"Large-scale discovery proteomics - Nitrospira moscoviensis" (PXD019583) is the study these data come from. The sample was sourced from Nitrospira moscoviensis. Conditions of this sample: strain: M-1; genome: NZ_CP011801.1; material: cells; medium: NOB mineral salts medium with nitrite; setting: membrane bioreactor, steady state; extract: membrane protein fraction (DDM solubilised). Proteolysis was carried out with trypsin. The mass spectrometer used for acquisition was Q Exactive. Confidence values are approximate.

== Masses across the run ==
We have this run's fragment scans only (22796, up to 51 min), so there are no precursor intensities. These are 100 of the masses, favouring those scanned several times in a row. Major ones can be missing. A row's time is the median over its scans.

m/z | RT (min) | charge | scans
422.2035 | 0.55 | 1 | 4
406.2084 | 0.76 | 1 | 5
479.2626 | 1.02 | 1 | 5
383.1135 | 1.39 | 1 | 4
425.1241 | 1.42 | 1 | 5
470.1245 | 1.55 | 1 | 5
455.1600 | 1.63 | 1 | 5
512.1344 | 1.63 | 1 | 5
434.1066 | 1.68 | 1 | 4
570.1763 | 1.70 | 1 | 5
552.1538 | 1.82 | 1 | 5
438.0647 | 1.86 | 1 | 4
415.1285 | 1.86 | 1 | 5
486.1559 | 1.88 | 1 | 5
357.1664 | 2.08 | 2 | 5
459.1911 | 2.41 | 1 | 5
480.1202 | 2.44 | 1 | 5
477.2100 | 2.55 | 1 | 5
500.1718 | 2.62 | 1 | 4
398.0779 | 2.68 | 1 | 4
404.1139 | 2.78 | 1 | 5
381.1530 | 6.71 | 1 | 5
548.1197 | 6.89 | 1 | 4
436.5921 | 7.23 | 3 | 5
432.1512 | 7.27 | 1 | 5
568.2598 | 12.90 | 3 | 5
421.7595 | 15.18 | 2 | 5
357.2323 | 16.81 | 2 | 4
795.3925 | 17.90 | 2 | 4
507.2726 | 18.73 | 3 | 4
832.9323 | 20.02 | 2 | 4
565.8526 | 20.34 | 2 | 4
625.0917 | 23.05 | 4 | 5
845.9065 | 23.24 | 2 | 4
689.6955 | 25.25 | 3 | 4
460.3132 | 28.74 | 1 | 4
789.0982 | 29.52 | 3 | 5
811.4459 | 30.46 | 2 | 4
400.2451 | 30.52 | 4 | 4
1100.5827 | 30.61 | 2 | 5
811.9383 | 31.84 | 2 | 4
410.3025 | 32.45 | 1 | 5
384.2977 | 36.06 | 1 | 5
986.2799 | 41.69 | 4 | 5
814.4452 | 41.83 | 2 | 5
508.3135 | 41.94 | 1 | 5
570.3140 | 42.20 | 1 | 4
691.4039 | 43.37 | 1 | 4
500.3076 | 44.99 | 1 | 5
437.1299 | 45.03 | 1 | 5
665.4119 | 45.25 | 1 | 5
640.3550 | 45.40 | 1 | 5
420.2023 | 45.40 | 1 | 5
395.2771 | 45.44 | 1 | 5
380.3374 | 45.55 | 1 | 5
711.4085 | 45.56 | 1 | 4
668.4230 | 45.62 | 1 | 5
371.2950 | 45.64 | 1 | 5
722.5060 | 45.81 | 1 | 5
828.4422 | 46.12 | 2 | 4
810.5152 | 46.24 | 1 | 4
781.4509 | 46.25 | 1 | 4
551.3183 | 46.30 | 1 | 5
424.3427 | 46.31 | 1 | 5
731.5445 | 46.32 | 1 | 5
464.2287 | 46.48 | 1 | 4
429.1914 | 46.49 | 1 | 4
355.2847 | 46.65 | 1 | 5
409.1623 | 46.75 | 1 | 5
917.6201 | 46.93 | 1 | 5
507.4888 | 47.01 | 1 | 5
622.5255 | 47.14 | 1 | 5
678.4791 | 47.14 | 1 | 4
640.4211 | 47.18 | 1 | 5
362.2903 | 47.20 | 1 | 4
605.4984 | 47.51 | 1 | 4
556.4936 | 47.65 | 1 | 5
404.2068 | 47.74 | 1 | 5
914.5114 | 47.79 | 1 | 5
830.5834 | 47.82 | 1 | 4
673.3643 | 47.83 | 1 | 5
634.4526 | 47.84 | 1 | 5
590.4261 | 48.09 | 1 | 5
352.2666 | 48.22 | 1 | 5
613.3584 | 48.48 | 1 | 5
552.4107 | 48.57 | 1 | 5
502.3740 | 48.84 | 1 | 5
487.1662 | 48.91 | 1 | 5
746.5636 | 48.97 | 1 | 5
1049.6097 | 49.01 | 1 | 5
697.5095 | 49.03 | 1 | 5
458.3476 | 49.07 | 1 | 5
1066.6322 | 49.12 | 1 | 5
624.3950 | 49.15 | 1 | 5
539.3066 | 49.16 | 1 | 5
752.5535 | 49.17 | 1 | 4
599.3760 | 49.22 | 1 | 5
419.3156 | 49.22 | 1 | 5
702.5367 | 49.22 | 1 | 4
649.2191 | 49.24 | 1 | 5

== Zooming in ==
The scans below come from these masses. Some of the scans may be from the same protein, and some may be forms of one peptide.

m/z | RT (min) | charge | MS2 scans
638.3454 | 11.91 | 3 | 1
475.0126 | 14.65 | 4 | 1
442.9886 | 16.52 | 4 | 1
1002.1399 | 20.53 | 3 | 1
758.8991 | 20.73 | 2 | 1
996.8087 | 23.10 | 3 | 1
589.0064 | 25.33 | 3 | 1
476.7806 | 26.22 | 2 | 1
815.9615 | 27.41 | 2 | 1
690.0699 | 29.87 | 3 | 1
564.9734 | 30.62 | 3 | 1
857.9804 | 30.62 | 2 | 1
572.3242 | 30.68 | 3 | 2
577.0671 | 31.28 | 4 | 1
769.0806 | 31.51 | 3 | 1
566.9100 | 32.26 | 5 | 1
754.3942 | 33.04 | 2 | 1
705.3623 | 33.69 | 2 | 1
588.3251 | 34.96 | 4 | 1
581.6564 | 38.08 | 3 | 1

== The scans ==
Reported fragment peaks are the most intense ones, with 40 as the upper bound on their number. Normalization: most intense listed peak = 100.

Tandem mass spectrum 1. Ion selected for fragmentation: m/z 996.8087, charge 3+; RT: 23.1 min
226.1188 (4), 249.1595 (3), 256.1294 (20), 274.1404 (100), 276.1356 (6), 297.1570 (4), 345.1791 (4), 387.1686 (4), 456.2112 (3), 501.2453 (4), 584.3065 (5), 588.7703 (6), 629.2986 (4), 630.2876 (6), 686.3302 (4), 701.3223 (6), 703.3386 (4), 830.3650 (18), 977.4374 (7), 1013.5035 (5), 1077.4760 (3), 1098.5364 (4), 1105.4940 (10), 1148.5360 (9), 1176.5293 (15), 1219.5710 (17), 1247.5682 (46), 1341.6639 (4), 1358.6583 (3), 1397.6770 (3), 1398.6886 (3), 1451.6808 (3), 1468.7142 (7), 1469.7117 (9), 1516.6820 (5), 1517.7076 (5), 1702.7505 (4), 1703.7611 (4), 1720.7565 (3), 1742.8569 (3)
Assignments: 274.1404 = y3, 345.1791 = y4, 501.2453 = b4, 630.2876 = b5, 701.3223 = b6, 830.3650 = b7, 977.4374 = b8, 1105.4940 = b9, 1176.5293 = b10, 588.7703 = b10²⁺, 1247.5682 = b11, 1702.7505 = b16, 256.1294 = y3-H2O, 1397.6770 = y14-H2O, 1148.5360 = a10, 1219.5710 = a11, 226.1188 = internal QP, 276.1356 = internal FQ, 297.1570 = internal QPA, 387.1686 = internal PAMS, 456.2112 = internal PTAGE, 584.3065 = internal PTAGEK, 629.2986 = internal PAMSLE, 1398.6886 = y14-H2O isotope, 1703.7611 = b16 isotope
Ranked matches: {"SQREEAEFQAAPTAGEKQPAMSLEGAPAS": 0.90}
Source protein: Small ribosomal subunit protein uS2 (rpsB, A0A0K2GB56)

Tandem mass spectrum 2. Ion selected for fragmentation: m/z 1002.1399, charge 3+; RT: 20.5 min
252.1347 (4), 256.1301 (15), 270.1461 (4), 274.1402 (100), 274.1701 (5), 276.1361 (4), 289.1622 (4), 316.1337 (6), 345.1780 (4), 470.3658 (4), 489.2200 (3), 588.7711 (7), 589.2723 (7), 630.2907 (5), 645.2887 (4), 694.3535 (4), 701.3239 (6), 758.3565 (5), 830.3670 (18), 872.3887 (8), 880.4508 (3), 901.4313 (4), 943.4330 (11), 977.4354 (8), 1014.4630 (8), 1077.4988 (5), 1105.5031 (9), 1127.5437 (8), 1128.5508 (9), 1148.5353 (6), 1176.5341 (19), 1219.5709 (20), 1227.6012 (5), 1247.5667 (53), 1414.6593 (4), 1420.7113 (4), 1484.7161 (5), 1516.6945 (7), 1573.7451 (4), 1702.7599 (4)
Compared with scan 1, the neutral mass is about 15.99 Da heavier. Recurring here: that scan's b8, b9, b10, b10²⁺, b11, b16, y3 and y4.
Assignments: 274.1402 = y3, 345.1780 = y4, 630.2907 = b5, 701.3239 = b6, 830.3670 = b7, 977.4354 = b8, 489.2200 = b8²⁺, 1105.5031 = b9, 1176.5341 = b10, 588.7711 = b10²⁺, 1247.5667 = b11, 1516.6945 = b14, 1573.7451 = b15, 1702.7599 = b16, 1414.6593 = b27²⁺, 256.1301 = y3-H2O, 1077.4988 = a9, 1148.5353 = a10, 1219.5709 = a11, 252.1347 = internal APT-H2O, 270.1461 = internal APT, 276.1361 = internal FQ, 316.1337 = internal PAM[Oxidation], 645.2887 = internal PAM[Oxidation]SLE, 589.2723 = b10²⁺ isotope
Ranked matches: {"SQREEAEFQAAPTAGEKQPAM[Oxidation]SLEGAPAS": 0.90}
Source protein: Small ribosomal subunit protein uS2 (rpsB, A0A0K2GB56)
Another precursor seems to contribute: TLSTQSSAVLAAGGPEQDGGR (2+, m/z 1001.50): 289.1622 = y3, 872.3887 = y9, 1014.4630 = y11, 1127.5437 = y12

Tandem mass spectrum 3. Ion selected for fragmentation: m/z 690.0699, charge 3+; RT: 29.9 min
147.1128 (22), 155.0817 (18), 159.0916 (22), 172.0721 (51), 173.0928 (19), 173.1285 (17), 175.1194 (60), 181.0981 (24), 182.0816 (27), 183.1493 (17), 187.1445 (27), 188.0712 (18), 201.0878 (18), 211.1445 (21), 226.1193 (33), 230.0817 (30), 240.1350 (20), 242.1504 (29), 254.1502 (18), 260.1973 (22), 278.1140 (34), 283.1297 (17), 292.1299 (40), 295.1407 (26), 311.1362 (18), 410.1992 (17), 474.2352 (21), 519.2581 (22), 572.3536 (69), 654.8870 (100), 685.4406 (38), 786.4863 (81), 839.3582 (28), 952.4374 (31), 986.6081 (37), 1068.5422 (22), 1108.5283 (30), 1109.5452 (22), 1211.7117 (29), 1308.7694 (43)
Assignments: 175.1194 = y1, 572.3536 = y5, 685.4406 = y6, 786.4863 = y7, 986.6081 = y9, 1211.7117 = y11, 1308.7694 = y12, 654.8870 = y12²⁺, 278.1140 = b3, 519.2581 = b5, 226.1193 = internal PQ, 242.1504 = internal QL, 292.1299 = internal YQ
Ranked matches: {"GGYQLIKPPQSITLGQVIR": 0.99}
Source protein: Putative HTH-type transcriptional regulator rrf2-like (NITMOv2_3195, A0A0K2GFG9)

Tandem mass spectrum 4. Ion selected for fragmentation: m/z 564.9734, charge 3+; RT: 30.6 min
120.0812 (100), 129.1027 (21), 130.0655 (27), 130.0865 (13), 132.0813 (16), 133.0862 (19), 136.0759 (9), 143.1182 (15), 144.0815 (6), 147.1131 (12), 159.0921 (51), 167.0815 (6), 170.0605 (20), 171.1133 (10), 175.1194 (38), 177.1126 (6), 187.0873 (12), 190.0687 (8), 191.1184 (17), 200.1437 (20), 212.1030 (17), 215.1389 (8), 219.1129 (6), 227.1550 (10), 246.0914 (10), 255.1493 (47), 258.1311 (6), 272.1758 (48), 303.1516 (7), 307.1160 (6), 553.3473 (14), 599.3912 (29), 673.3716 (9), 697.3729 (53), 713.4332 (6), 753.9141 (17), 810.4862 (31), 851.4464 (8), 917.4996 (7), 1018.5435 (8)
Assignments: 175.1194 = y1, 697.3729 = y12²⁺, 753.9141 = y13²⁺, 917.4996 = y7-NH3, 1018.5435 = y8-NH3, 272.1758 = a2, 143.1182 = internal LG-CO, 171.1133 = internal LG, 215.1389 = internal LT, 246.0914 = internal GGM, 120.0812 = imm F, 159.0921 = imm W
Ranked matches: {"WLGGMLTNFQTIRR": 0.60, "another sequence or form": 0.40}
Source protein: Small ribosomal subunit protein uS2 (rpsB, A0A0K2GB56), if the peptide is right

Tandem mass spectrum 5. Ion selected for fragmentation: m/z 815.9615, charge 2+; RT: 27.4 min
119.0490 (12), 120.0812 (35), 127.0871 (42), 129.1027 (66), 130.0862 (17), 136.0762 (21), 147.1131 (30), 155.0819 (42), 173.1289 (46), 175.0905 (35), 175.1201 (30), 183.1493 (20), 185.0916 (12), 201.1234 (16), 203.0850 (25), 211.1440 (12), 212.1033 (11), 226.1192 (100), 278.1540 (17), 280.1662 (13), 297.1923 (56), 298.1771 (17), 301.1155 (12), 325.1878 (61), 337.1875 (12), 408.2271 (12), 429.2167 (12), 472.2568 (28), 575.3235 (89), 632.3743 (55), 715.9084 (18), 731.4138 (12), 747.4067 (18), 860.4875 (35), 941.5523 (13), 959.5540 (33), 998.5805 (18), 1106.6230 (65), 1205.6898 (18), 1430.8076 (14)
Assignments: 147.1131 = y1, 632.3743 = y5, 747.4067 = y6, 860.4875 = y7, 959.5540 = y8, 1106.6230 = y9, 1205.6898 = y10, 1430.8076 = y13, 715.9084 = y13²⁺, 201.1234 = b2, 298.1771 = b3, 129.1027 = y1-H2O, 130.0862 = y1-NH3, 941.5523 = y8-H2O, 280.1662 = b3-H2O, 337.1875 = b4-H2O, 408.2271 = b5-H2O, 173.1289 = a2, 226.1192 = internal PGA, 325.1878 = internal PGAV, 472.2568 = internal PGAVF, 120.0812 = imm F
Ranked matches: {"SLPGAVFVLDTRVEK": 0.99}
Source protein: Small ribosomal subunit protein uS2 (rpsB, A0A0K2GB56)

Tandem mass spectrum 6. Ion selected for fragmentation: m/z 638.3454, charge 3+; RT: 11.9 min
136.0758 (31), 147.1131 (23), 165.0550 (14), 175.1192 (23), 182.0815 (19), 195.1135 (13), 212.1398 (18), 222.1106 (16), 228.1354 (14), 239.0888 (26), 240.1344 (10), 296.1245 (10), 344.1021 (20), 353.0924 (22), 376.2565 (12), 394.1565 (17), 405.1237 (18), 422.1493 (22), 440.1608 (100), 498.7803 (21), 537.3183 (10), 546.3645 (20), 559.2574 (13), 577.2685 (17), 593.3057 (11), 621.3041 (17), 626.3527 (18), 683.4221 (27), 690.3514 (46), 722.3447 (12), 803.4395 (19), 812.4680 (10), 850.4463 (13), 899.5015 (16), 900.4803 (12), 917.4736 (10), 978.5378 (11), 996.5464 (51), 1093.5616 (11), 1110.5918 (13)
Assignments: 147.1131 = y1, 376.2565 = y3, 546.3645 = y5, 683.4221 = y6, 812.4680 = y7, 899.5015 = y8, 996.5464 = y9, 498.7803 = y9²⁺, 1110.5918 = y10, 577.2685 = b5, 690.3514 = b6, 803.4395 = b7, 917.4736 = b8, 978.5378 = y9-H2O, 1093.5616 = y10-NH3, 212.1398 = b2-CH4SO, 559.2574 = b5-H2O, 626.3527 = b6-CH4SO, 621.3041 = internal PSEHGL
Ranked matches: {"KM[Oxidation]EATLLNPSEHGLTKK": 0.99}
Source protein: Small ribosomal subunit protein uS2 (rpsB, A0A0K2GB56)

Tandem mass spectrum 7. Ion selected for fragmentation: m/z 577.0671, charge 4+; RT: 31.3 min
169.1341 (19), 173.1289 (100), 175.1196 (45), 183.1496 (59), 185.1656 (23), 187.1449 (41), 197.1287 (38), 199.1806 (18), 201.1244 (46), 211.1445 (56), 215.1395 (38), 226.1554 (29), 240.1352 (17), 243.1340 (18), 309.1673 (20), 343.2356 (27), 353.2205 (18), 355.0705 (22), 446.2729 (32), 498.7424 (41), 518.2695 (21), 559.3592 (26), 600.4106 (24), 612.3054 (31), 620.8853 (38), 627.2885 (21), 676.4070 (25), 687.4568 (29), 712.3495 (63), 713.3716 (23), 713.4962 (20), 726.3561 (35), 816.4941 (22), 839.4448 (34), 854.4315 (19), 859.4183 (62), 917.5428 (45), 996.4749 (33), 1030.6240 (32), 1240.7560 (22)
Assignments: 175.1196 = y1, 518.2695 = y4, 712.3495 = y6, 859.4183 = y7, 996.4749 = y8, 498.7424 = y8²⁺, 612.3054 = y11²⁺, 854.4315 = y15²⁺, 343.2356 = internal TIK
Ranked matches: {"GVVTIKELLEAGVHFGHQTNR": 0.90}
Source protein: Small ribosomal subunit protein uS2 (rpsB, A0A0K2GB56)
Another precursor seems to contribute: SLSMHAVLVQPLLTEKITGLR (4+, m/z 577.34): 201.1244 = b2, 446.2729 = y4, 559.3592 = y5, 627.2885 = b6, 687.4568 = y6, 726.3561 = b7, 816.4941 = y7, 839.4448 = b8, 917.5428 = y8, 1030.6240 = y9, 1240.7560 = y11

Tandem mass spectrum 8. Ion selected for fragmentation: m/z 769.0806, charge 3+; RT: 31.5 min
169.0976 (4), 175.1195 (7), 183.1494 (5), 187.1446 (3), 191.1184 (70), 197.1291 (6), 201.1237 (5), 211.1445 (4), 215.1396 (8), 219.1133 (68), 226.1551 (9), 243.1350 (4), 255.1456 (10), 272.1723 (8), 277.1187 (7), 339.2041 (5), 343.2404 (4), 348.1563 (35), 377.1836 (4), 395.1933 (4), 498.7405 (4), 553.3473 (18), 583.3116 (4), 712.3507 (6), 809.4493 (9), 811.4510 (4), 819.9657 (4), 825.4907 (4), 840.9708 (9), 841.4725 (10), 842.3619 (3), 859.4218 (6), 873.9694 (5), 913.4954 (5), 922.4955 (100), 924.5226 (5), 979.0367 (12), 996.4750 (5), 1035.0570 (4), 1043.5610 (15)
Same neutral mass as scan 7, in a different charge state and at about the same time. The peaks in common include scan 7's y1, y6, y7, y8 and y8²⁺.
Assignments: 175.1195 = y1, 712.3507 = y6, 859.4218 = y7, 996.4750 = y8, 498.7405 = y8²⁺, 339.2041 = b4-H2O
Ranked matches: {"GVVTIKELLEAGVHFGHQTNR": 0.60, "another sequence or form": 0.40}
Source protein: Small ribosomal subunit protein uS2 (rpsB, A0A0K2GB56), if the peptide is right

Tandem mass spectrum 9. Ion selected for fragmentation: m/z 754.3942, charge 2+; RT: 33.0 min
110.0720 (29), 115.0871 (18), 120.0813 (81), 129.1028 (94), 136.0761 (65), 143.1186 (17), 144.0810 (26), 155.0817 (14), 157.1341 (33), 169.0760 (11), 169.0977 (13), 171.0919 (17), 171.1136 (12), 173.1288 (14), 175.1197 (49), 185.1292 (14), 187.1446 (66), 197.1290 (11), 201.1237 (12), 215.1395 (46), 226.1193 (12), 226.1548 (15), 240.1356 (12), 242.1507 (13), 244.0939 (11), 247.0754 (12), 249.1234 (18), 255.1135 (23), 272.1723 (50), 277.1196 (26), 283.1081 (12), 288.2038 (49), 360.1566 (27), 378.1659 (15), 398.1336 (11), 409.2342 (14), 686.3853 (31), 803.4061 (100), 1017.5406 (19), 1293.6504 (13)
Assignments: 175.1197 = y1, 272.1723 = y2, 803.4061 = y7, 1017.5406 = y9, 1293.6504 = y11, 215.1395 = b2, 197.1290 = b2-H2O, 187.1446 = a2, 360.1566 = internal FET-H2O, 378.1659 = internal FET, 120.0813 = imm F
Ranked matches: {"TLFETLPGFTEPR": 0.90}
Source protein: Putative Ribonuclease Z (NITMOv2_0470, A0A0K2G7H4)

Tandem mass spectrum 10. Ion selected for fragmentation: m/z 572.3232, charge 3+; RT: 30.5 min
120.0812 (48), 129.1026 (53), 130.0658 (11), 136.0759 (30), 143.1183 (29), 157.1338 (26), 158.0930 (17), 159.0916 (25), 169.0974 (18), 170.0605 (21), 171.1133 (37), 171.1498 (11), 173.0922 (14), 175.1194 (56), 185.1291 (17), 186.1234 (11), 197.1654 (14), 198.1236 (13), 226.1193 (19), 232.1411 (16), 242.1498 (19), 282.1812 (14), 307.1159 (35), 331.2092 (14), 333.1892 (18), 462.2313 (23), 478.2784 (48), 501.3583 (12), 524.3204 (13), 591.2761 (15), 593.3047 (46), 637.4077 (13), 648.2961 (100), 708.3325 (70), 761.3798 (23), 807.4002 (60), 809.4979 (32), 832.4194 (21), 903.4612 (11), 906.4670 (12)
Assignments: 175.1194 = y1, 232.1411 = y2, 331.2092 = y3, 478.2784 = y4, 593.3047 = y5, 708.3325 = y6, 807.4002 = y7, 906.4670 = y8, 171.1133 = b2, 524.3204 = b6, 637.4077 = b7, 158.0930 = y1-NH3, 143.1183 = a2, 157.1338 = internal AI-CO, 169.0974 = internal PA, 173.0922 = internal TA, 185.1291 = internal AI, 186.1234 = internal GK, 282.1812 = internal PAI, 120.0812 = imm F
Ranked matches: {"LGGKPAITAVVDDFVGR": 0.99}
Source protein: Hemoglobin-like protein HbN (Modular protein) (Modular protein) (NITMOv2_4131, A0A0K2GHS1) (or a close relative)

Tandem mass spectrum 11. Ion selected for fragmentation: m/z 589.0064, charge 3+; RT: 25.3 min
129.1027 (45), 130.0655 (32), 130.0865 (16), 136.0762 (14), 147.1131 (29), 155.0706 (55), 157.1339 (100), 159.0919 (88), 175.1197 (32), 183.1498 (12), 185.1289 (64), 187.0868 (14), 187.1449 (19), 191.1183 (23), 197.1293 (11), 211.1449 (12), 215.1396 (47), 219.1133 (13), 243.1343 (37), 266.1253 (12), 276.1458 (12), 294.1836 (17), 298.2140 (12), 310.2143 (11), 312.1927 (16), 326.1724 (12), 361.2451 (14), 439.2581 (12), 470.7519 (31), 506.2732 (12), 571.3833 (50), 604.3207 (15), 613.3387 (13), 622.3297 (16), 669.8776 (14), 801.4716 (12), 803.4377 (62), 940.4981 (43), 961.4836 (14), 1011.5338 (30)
Assignments: 175.1197 = y1, 803.4377 = y7, 940.4981 = y8, 470.7519 = y8²⁺, 1011.5338 = y9, 506.2732 = y9²⁺, 613.3387 = y11²⁺, 669.8776 = y12²⁺, 185.1289 = b2, 298.2140 = b3, 157.1339 = a2, 266.1253 = internal AHG
Ranked matches: {"ALLELTLAHGQTTLQR": 0.99}
Source protein: Putative HTH-type transcriptional regulator rrf2-like (NITMOv2_3195, A0A0K2GFG9)

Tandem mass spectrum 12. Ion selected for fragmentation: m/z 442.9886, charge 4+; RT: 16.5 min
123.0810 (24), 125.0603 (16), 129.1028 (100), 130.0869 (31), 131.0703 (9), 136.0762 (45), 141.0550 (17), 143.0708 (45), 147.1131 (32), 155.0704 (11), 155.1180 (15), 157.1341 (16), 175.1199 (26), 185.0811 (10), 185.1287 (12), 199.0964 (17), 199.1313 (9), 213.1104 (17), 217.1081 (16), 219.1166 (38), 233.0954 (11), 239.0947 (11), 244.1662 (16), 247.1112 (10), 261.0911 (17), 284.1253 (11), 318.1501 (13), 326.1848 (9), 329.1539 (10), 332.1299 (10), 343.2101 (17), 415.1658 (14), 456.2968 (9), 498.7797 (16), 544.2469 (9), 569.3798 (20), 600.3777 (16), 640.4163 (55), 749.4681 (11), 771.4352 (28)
Assignments: 147.1131 = y1, 498.7797 = y9²⁺, 261.0911 = b2, 332.1299 = b3, 129.1028 = y1-H2O, 130.0869 = y1-NH3, 415.1658 = b4-H2O, 233.0954 = a2
Ranked matches: {"MEATLLNPSEHGLTKK": 0.90}
Source protein: Small ribosomal subunit protein uS2 (rpsB, A0A0K2GB56)

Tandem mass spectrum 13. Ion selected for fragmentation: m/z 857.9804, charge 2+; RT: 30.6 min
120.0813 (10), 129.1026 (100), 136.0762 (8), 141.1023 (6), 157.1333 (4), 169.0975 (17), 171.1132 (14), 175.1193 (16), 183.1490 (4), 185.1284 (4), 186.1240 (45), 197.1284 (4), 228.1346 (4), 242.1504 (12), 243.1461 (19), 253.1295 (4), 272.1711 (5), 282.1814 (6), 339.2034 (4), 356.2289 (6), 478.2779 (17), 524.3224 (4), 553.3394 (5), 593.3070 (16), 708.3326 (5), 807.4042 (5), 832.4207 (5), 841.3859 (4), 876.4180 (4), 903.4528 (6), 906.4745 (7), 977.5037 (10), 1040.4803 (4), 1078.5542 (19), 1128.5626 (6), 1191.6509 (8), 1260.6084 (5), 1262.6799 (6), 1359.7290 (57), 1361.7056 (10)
The same neutral mass as scan 10, at another charge and at about the same time. The peaks in common include that scan's b2, b6, y1, y4, y5, y6, y7 and y8.
Assignments: 175.1193 = y1, 478.2779 = y4, 593.3070 = y5, 708.3326 = y6, 807.4042 = y7, 906.4745 = y8, 977.5037 = y9, 1078.5542 = y10, 1191.6509 = y11, 1262.6799 = y12, 1359.7290 = y13, 171.1132 = b2, 228.1346 = b3, 356.2289 = b4, 524.3224 = b6, 339.2034 = b4-NH3, 141.1023 = internal PA-CO, 157.1333 = internal AI-CO, 169.0975 = internal PA, 185.1284 = internal AI, 186.1240 = internal GK, 243.1461 = internal GGK, 282.1814 = internal PAI, 553.3394 = internal PAITAV, 120.0813 = imm F
Ranked matches: {"LGGKPAITAVVDDFVGR": 0.99}
Source protein: Hemoglobin-like protein HbN (Modular protein) (Modular protein) (NITMOv2_4131, A0A0K2GHS1) (or a close relative)

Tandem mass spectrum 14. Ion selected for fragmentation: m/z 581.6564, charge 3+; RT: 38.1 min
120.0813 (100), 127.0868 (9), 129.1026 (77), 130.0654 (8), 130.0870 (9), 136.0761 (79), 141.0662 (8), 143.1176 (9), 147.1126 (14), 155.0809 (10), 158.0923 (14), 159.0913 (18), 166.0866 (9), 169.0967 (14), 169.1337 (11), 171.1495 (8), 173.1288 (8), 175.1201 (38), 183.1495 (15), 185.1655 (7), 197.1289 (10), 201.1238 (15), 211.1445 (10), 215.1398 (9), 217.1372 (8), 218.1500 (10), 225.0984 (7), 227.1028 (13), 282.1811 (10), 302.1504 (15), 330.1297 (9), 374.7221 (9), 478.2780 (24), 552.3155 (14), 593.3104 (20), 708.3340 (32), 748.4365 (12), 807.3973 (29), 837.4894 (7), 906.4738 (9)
Assignments: 175.1201 = y1, 478.2780 = y4, 593.3104 = y5, 708.3340 = y6, 807.3973 = y7, 906.4738 = y8, 552.3155 = b6, 837.4894 = b9, 158.0923 = y1-NH3, 748.4365 = b8-H2O, 374.7221 = b8-H2O²⁺, 169.0967 = internal PA, 197.1289 = internal IT-H2O, 215.1398 = internal IT, 282.1811 = internal PAI, 330.1297 = internal VDD, 120.0813 = imm F
Ranked matches: {"[Formyl]-LGGKPAITAVVDDFVGR": 0.40, "another sequence or form": 0.60}
Source protein: Hemoglobin-like protein HbN (Modular protein) (Modular protein) (NITMOv2_4131, A0A0K2GHS1) (or a close relative), if the peptide is right

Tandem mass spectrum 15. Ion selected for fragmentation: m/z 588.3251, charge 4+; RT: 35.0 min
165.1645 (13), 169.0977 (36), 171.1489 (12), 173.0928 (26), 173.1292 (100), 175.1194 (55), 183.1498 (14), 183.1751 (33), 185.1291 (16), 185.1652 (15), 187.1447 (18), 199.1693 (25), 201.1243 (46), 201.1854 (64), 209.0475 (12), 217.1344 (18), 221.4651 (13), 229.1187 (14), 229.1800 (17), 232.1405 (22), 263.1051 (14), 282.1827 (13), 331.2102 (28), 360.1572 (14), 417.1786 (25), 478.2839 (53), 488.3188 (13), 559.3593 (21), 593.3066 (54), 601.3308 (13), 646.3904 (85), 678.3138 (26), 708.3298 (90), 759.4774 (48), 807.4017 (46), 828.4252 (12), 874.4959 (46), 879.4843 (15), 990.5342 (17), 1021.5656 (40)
Assignments: 175.1194 = y1, 232.1405 = y2, 331.2102 = y3, 478.2839 = y4, 593.3066 = y5, 708.3298 = y6, 807.4017 = y7, 201.1243 = b2, 990.5342 = b9, 173.1292 = a2, 169.0977 = internal PA, 173.0928 = internal TA, 185.1291 = internal AI, 263.1051 = internal DF, 282.1827 = internal PAI
Ranked matches: {"SLYDRLGGKPAITAVVDDFVGR isolated at M+1": 0.90}
Source protein: Hemoglobin-like protein HbN (Modular protein) (Modular protein) (NITMOv2_4131, A0A0K2GHS1) (or a close relative)

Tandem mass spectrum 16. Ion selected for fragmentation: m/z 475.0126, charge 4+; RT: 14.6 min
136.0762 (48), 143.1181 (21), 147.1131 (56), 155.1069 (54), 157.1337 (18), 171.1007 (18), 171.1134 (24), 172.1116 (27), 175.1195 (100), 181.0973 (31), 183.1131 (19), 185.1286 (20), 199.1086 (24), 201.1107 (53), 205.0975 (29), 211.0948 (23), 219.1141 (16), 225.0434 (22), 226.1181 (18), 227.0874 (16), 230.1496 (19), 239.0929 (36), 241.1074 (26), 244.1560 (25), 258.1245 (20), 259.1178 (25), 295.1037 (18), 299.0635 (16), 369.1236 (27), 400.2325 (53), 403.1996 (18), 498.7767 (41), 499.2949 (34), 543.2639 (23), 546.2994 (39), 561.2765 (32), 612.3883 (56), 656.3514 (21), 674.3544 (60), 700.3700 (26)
Against scan 6, this peptide measures about 15.99 Da lighter. Recurring here: scan 6's y1 and y9²⁺. Moved by the same mass: scan 6's b5 to 561.2765, b6 to 674.3544.
Assignments: 147.1131 = y1, 498.7767 = y9²⁺, 561.2765 = b5, 674.3544 = b6, 543.2639 = b5-H2O, 656.3514 = b6-H2O
Ranked matches: {"KMEATLLNPSEHGLTKK": 0.90}
Source protein: Small ribosomal subunit protein uS2 (rpsB, A0A0K2GB56)

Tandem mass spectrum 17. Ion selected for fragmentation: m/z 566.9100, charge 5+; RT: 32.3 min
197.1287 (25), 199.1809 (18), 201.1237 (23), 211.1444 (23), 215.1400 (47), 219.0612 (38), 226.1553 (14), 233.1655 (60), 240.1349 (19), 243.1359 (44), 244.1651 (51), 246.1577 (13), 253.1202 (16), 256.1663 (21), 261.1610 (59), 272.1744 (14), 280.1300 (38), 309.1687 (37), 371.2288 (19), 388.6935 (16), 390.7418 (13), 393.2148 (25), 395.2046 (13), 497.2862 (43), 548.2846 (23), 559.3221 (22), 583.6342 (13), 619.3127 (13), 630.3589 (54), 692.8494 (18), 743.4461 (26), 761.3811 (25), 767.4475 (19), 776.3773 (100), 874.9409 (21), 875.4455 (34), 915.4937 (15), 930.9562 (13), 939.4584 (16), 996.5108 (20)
Assignments: 244.1651 = y2, 915.4937 = y7, 619.3127 = y10²⁺, 692.8494 = y11²⁺, 761.3811 = y12²⁺, 874.9409 = y15²⁺, 583.6342 = y15³⁺, 939.4584 = y16²⁺, 256.1663 = b3, 226.1553 = y2-H2O, 930.9562 = y16-NH3²⁺, 875.4455 = y15²⁺ isotope
Ranked matches: {"GVVTIKELLEAGVHFGHQTNRWNPK": 0.90}
Source protein: Small ribosomal subunit protein uS2 (rpsB, A0A0K2GB56)

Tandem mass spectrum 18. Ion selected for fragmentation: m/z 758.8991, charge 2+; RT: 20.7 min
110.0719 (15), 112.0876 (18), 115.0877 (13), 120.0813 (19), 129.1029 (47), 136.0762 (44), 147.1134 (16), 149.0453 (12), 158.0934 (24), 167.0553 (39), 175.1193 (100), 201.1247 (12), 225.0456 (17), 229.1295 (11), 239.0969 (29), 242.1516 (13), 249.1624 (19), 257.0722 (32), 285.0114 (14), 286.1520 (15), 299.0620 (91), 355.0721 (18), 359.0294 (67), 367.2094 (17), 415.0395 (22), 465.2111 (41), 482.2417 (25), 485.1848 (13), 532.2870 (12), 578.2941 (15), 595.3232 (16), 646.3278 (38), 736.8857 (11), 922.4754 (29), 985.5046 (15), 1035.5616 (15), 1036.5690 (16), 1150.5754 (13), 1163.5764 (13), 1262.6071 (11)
Assignments: 175.1193 = y1, 532.2870 = y5, 646.3278 = y6, 922.4754 = y8, 1035.5616 = y9, 1150.5754 = y10, 367.2094 = b3, 482.2417 = b4, 595.3232 = b5, 985.5046 = b8, 158.0934 = y1-NH3, 229.1295 = y2-NH3, 286.1520 = y3-NH3, 465.2111 = b4-NH3, 578.2941 = b5-NH3, 112.0876 = imm R-NH3, 136.0762 = imm Y, 1036.5690 = y9 isotope
Ranked matches: {"[Gln->pyro-Glu]-QVRDIYINQTGAR": 0.99}
Source protein: Hemoglobin-like protein HbN (Modular protein) (Modular protein) (NITMOv2_4131, A0A0K2GHS1) (or a close relative)

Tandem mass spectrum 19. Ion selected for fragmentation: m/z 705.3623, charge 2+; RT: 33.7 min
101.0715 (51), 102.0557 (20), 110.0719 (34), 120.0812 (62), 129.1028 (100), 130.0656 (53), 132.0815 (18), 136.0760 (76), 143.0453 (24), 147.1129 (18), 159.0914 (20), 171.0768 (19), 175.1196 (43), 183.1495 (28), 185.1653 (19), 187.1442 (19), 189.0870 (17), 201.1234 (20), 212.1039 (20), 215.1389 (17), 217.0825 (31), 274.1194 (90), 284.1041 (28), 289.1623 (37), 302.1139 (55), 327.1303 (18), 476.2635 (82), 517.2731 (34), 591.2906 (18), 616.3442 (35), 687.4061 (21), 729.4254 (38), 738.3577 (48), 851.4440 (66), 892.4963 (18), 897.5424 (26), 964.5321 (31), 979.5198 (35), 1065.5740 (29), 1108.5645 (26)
Assignments: 175.1196 = y1, 476.2635 = y4, 591.2906 = y5, 738.3577 = y6, 851.4440 = y7, 964.5321 = y8, 1065.5740 = y9, 217.0825 = b2, 327.1303 = b3-H2O, 189.0870 = a2, 101.0715 = imm Q, 120.0812 = imm F
Ranked matches: {"TDQTLLFDFGPR": 0.99}
Source protein: Putative Ribonuclease Z (NITMOv2_0470, A0A0K2G7H4)
Another precursor seems to contribute: DWESYLVVENR (2+, m/z 705.34): 289.1623 = y2, 302.1139 = b2, 517.2731 = y4, 616.3442 = y5, 729.4254 = y6, 892.4963 = y7, 979.5198 = y8, 1108.5645 = y9

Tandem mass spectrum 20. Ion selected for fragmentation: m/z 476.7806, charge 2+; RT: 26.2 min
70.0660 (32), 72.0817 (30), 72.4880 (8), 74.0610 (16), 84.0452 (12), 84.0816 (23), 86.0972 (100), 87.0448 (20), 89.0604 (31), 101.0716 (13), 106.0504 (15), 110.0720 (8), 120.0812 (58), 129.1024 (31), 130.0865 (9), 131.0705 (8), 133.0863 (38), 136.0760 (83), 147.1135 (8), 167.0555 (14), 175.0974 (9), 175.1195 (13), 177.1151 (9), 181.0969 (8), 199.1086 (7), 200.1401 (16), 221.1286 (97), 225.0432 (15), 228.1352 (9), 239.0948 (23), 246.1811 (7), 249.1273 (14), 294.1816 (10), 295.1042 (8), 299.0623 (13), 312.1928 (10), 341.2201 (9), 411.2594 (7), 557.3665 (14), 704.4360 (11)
Assignments: 147.1135 = y1, 246.1811 = y2, 557.3665 = y5, 704.4360 = y6, 249.1273 = b2, 129.1024 = y1-H2O, 130.0865 = y1-NH3, 74.0610 = a1, 221.1286 = a2, 181.0969 = internal PT-H2O, 199.1086 = internal PT, 294.1816 = internal PTL-H2O, 312.1928 = internal PTL, 411.2594 = internal PTLV, 70.0660 = imm P, 72.0817 = imm V, 84.0816 = imm K-NH3, 86.0972 = imm L/I, 120.0812 = imm F
Ranked matches: {"TFFPTLVK": 0.98}
Source protein: Putative Cytochrome P450 (NITMOv2_0520, A0A0K2G7L5)

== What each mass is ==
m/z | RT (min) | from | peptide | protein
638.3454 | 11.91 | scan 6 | KM[Oxidation]EATLLNPSEHGLTKK | rpsB
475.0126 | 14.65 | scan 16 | KMEATLLNPSEHGLTKK | rpsB
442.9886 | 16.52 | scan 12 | MEATLLNPSEHGLTKK | rpsB
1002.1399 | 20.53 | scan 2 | SQREEAEFQAAPTAGEKQPAM[Oxidation]SLEGAPAS | rpsB
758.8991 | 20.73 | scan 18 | [Gln->pyro-Glu]-QVRDIYINQTGAR | Hemoglobin-like protein HbN (Modular protein) (Modular protein) (A0A0K2GHS1) (or a close relative)
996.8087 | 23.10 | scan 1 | SQREEAEFQAAPTAGEKQPAMSLEGAPAS | rpsB
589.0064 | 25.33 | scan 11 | ALLELTLAHGQTTLQR | Putative HTH-type transcriptional regulator rrf2-like (A0A0K2GFG9)
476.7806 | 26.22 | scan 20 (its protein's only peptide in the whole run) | TFFPTLVK | Putative Cytochrome P450 (A0A0K2G7L5) (rests on one peptide)
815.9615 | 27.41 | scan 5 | SLPGAVFVLDTRVEK | rpsB
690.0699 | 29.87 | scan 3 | GGYQLIKPPQSITLGQVIR | Putative HTH-type transcriptional regulator rrf2-like (A0A0K2GFG9)
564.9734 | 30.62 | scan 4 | WLGGMLTNFQTIRR (uncertain) | rpsB, if the peptide is right
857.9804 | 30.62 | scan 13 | LGGKPAITAVVDDFVGR | Hemoglobin-like protein HbN (Modular protein) (Modular protein) (A0A0K2GHS1) (or a close relative)
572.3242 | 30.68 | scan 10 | LGGKPAITAVVDDFVGR | Hemoglobin-like protein HbN (Modular protein) (Modular protein) (A0A0K2GHS1) (or a close relative)
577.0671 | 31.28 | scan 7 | GVVTIKELLEAGVHFGHQTNR | rpsB
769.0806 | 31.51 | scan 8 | GVVTIKELLEAGVHFGHQTNR (uncertain) | rpsB, if the peptide is right
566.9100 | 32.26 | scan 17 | GVVTIKELLEAGVHFGHQTNRWNPK | rpsB
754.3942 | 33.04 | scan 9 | TLFETLPGFTEPR | Putative Ribonuclease Z (A0A0K2G7H4)
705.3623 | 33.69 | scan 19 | TDQTLLFDFGPR | Putative Ribonuclease Z (A0A0K2G7H4)
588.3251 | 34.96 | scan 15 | SLYDRLGGKPAITAVVDDFVGR isolated at M+1 | Hemoglobin-like protein HbN (Modular protein) (Modular protein) (A0A0K2GHS1) (or a close relative)
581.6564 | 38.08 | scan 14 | [Formyl]-LGGKPAITAVVDDFVGR (only a guess) | Hemoglobin-like protein HbN (Modular protein) (Modular protein) (A0A0K2GHS1) (or a close relative), if the peptide is right

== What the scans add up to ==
- Scans 1, 2, 5, 6, 7, 12, 16 and 17: 6 peptides of Small ribosomal subunit protein uS2 (rpsB, A0A0K2GB56). These scans cover residues 2-26, 116-132, 156-170 and 229-257 of its 257 residues. Scans 4 and 8 may belong here too.
- Scans 3 and 11: 2 peptides of Putative HTH-type transcriptional regulator rrf2-like (NITMOv2_3195, A0A0K2GFG9). These scans cover residues 13-28 and 63-81 of its 144 residues.
- Scans 9 and 19: 2 peptides of Putative Ribonuclease Z (NITMOv2_0470, A0A0K2G7H4). These scans cover residues 26-37 and 103-115 of its 252 residues.
- Scans 10, 13, 15 and 18: 3 peptides of Hemoglobin-like protein HbN (Modular protein) (Modular protein) (NITMOv2_4131, A0A0K2GHS1). These scans cover residues 36-57 and 184-196 of its 306 residues. Scan 14 may belong here too.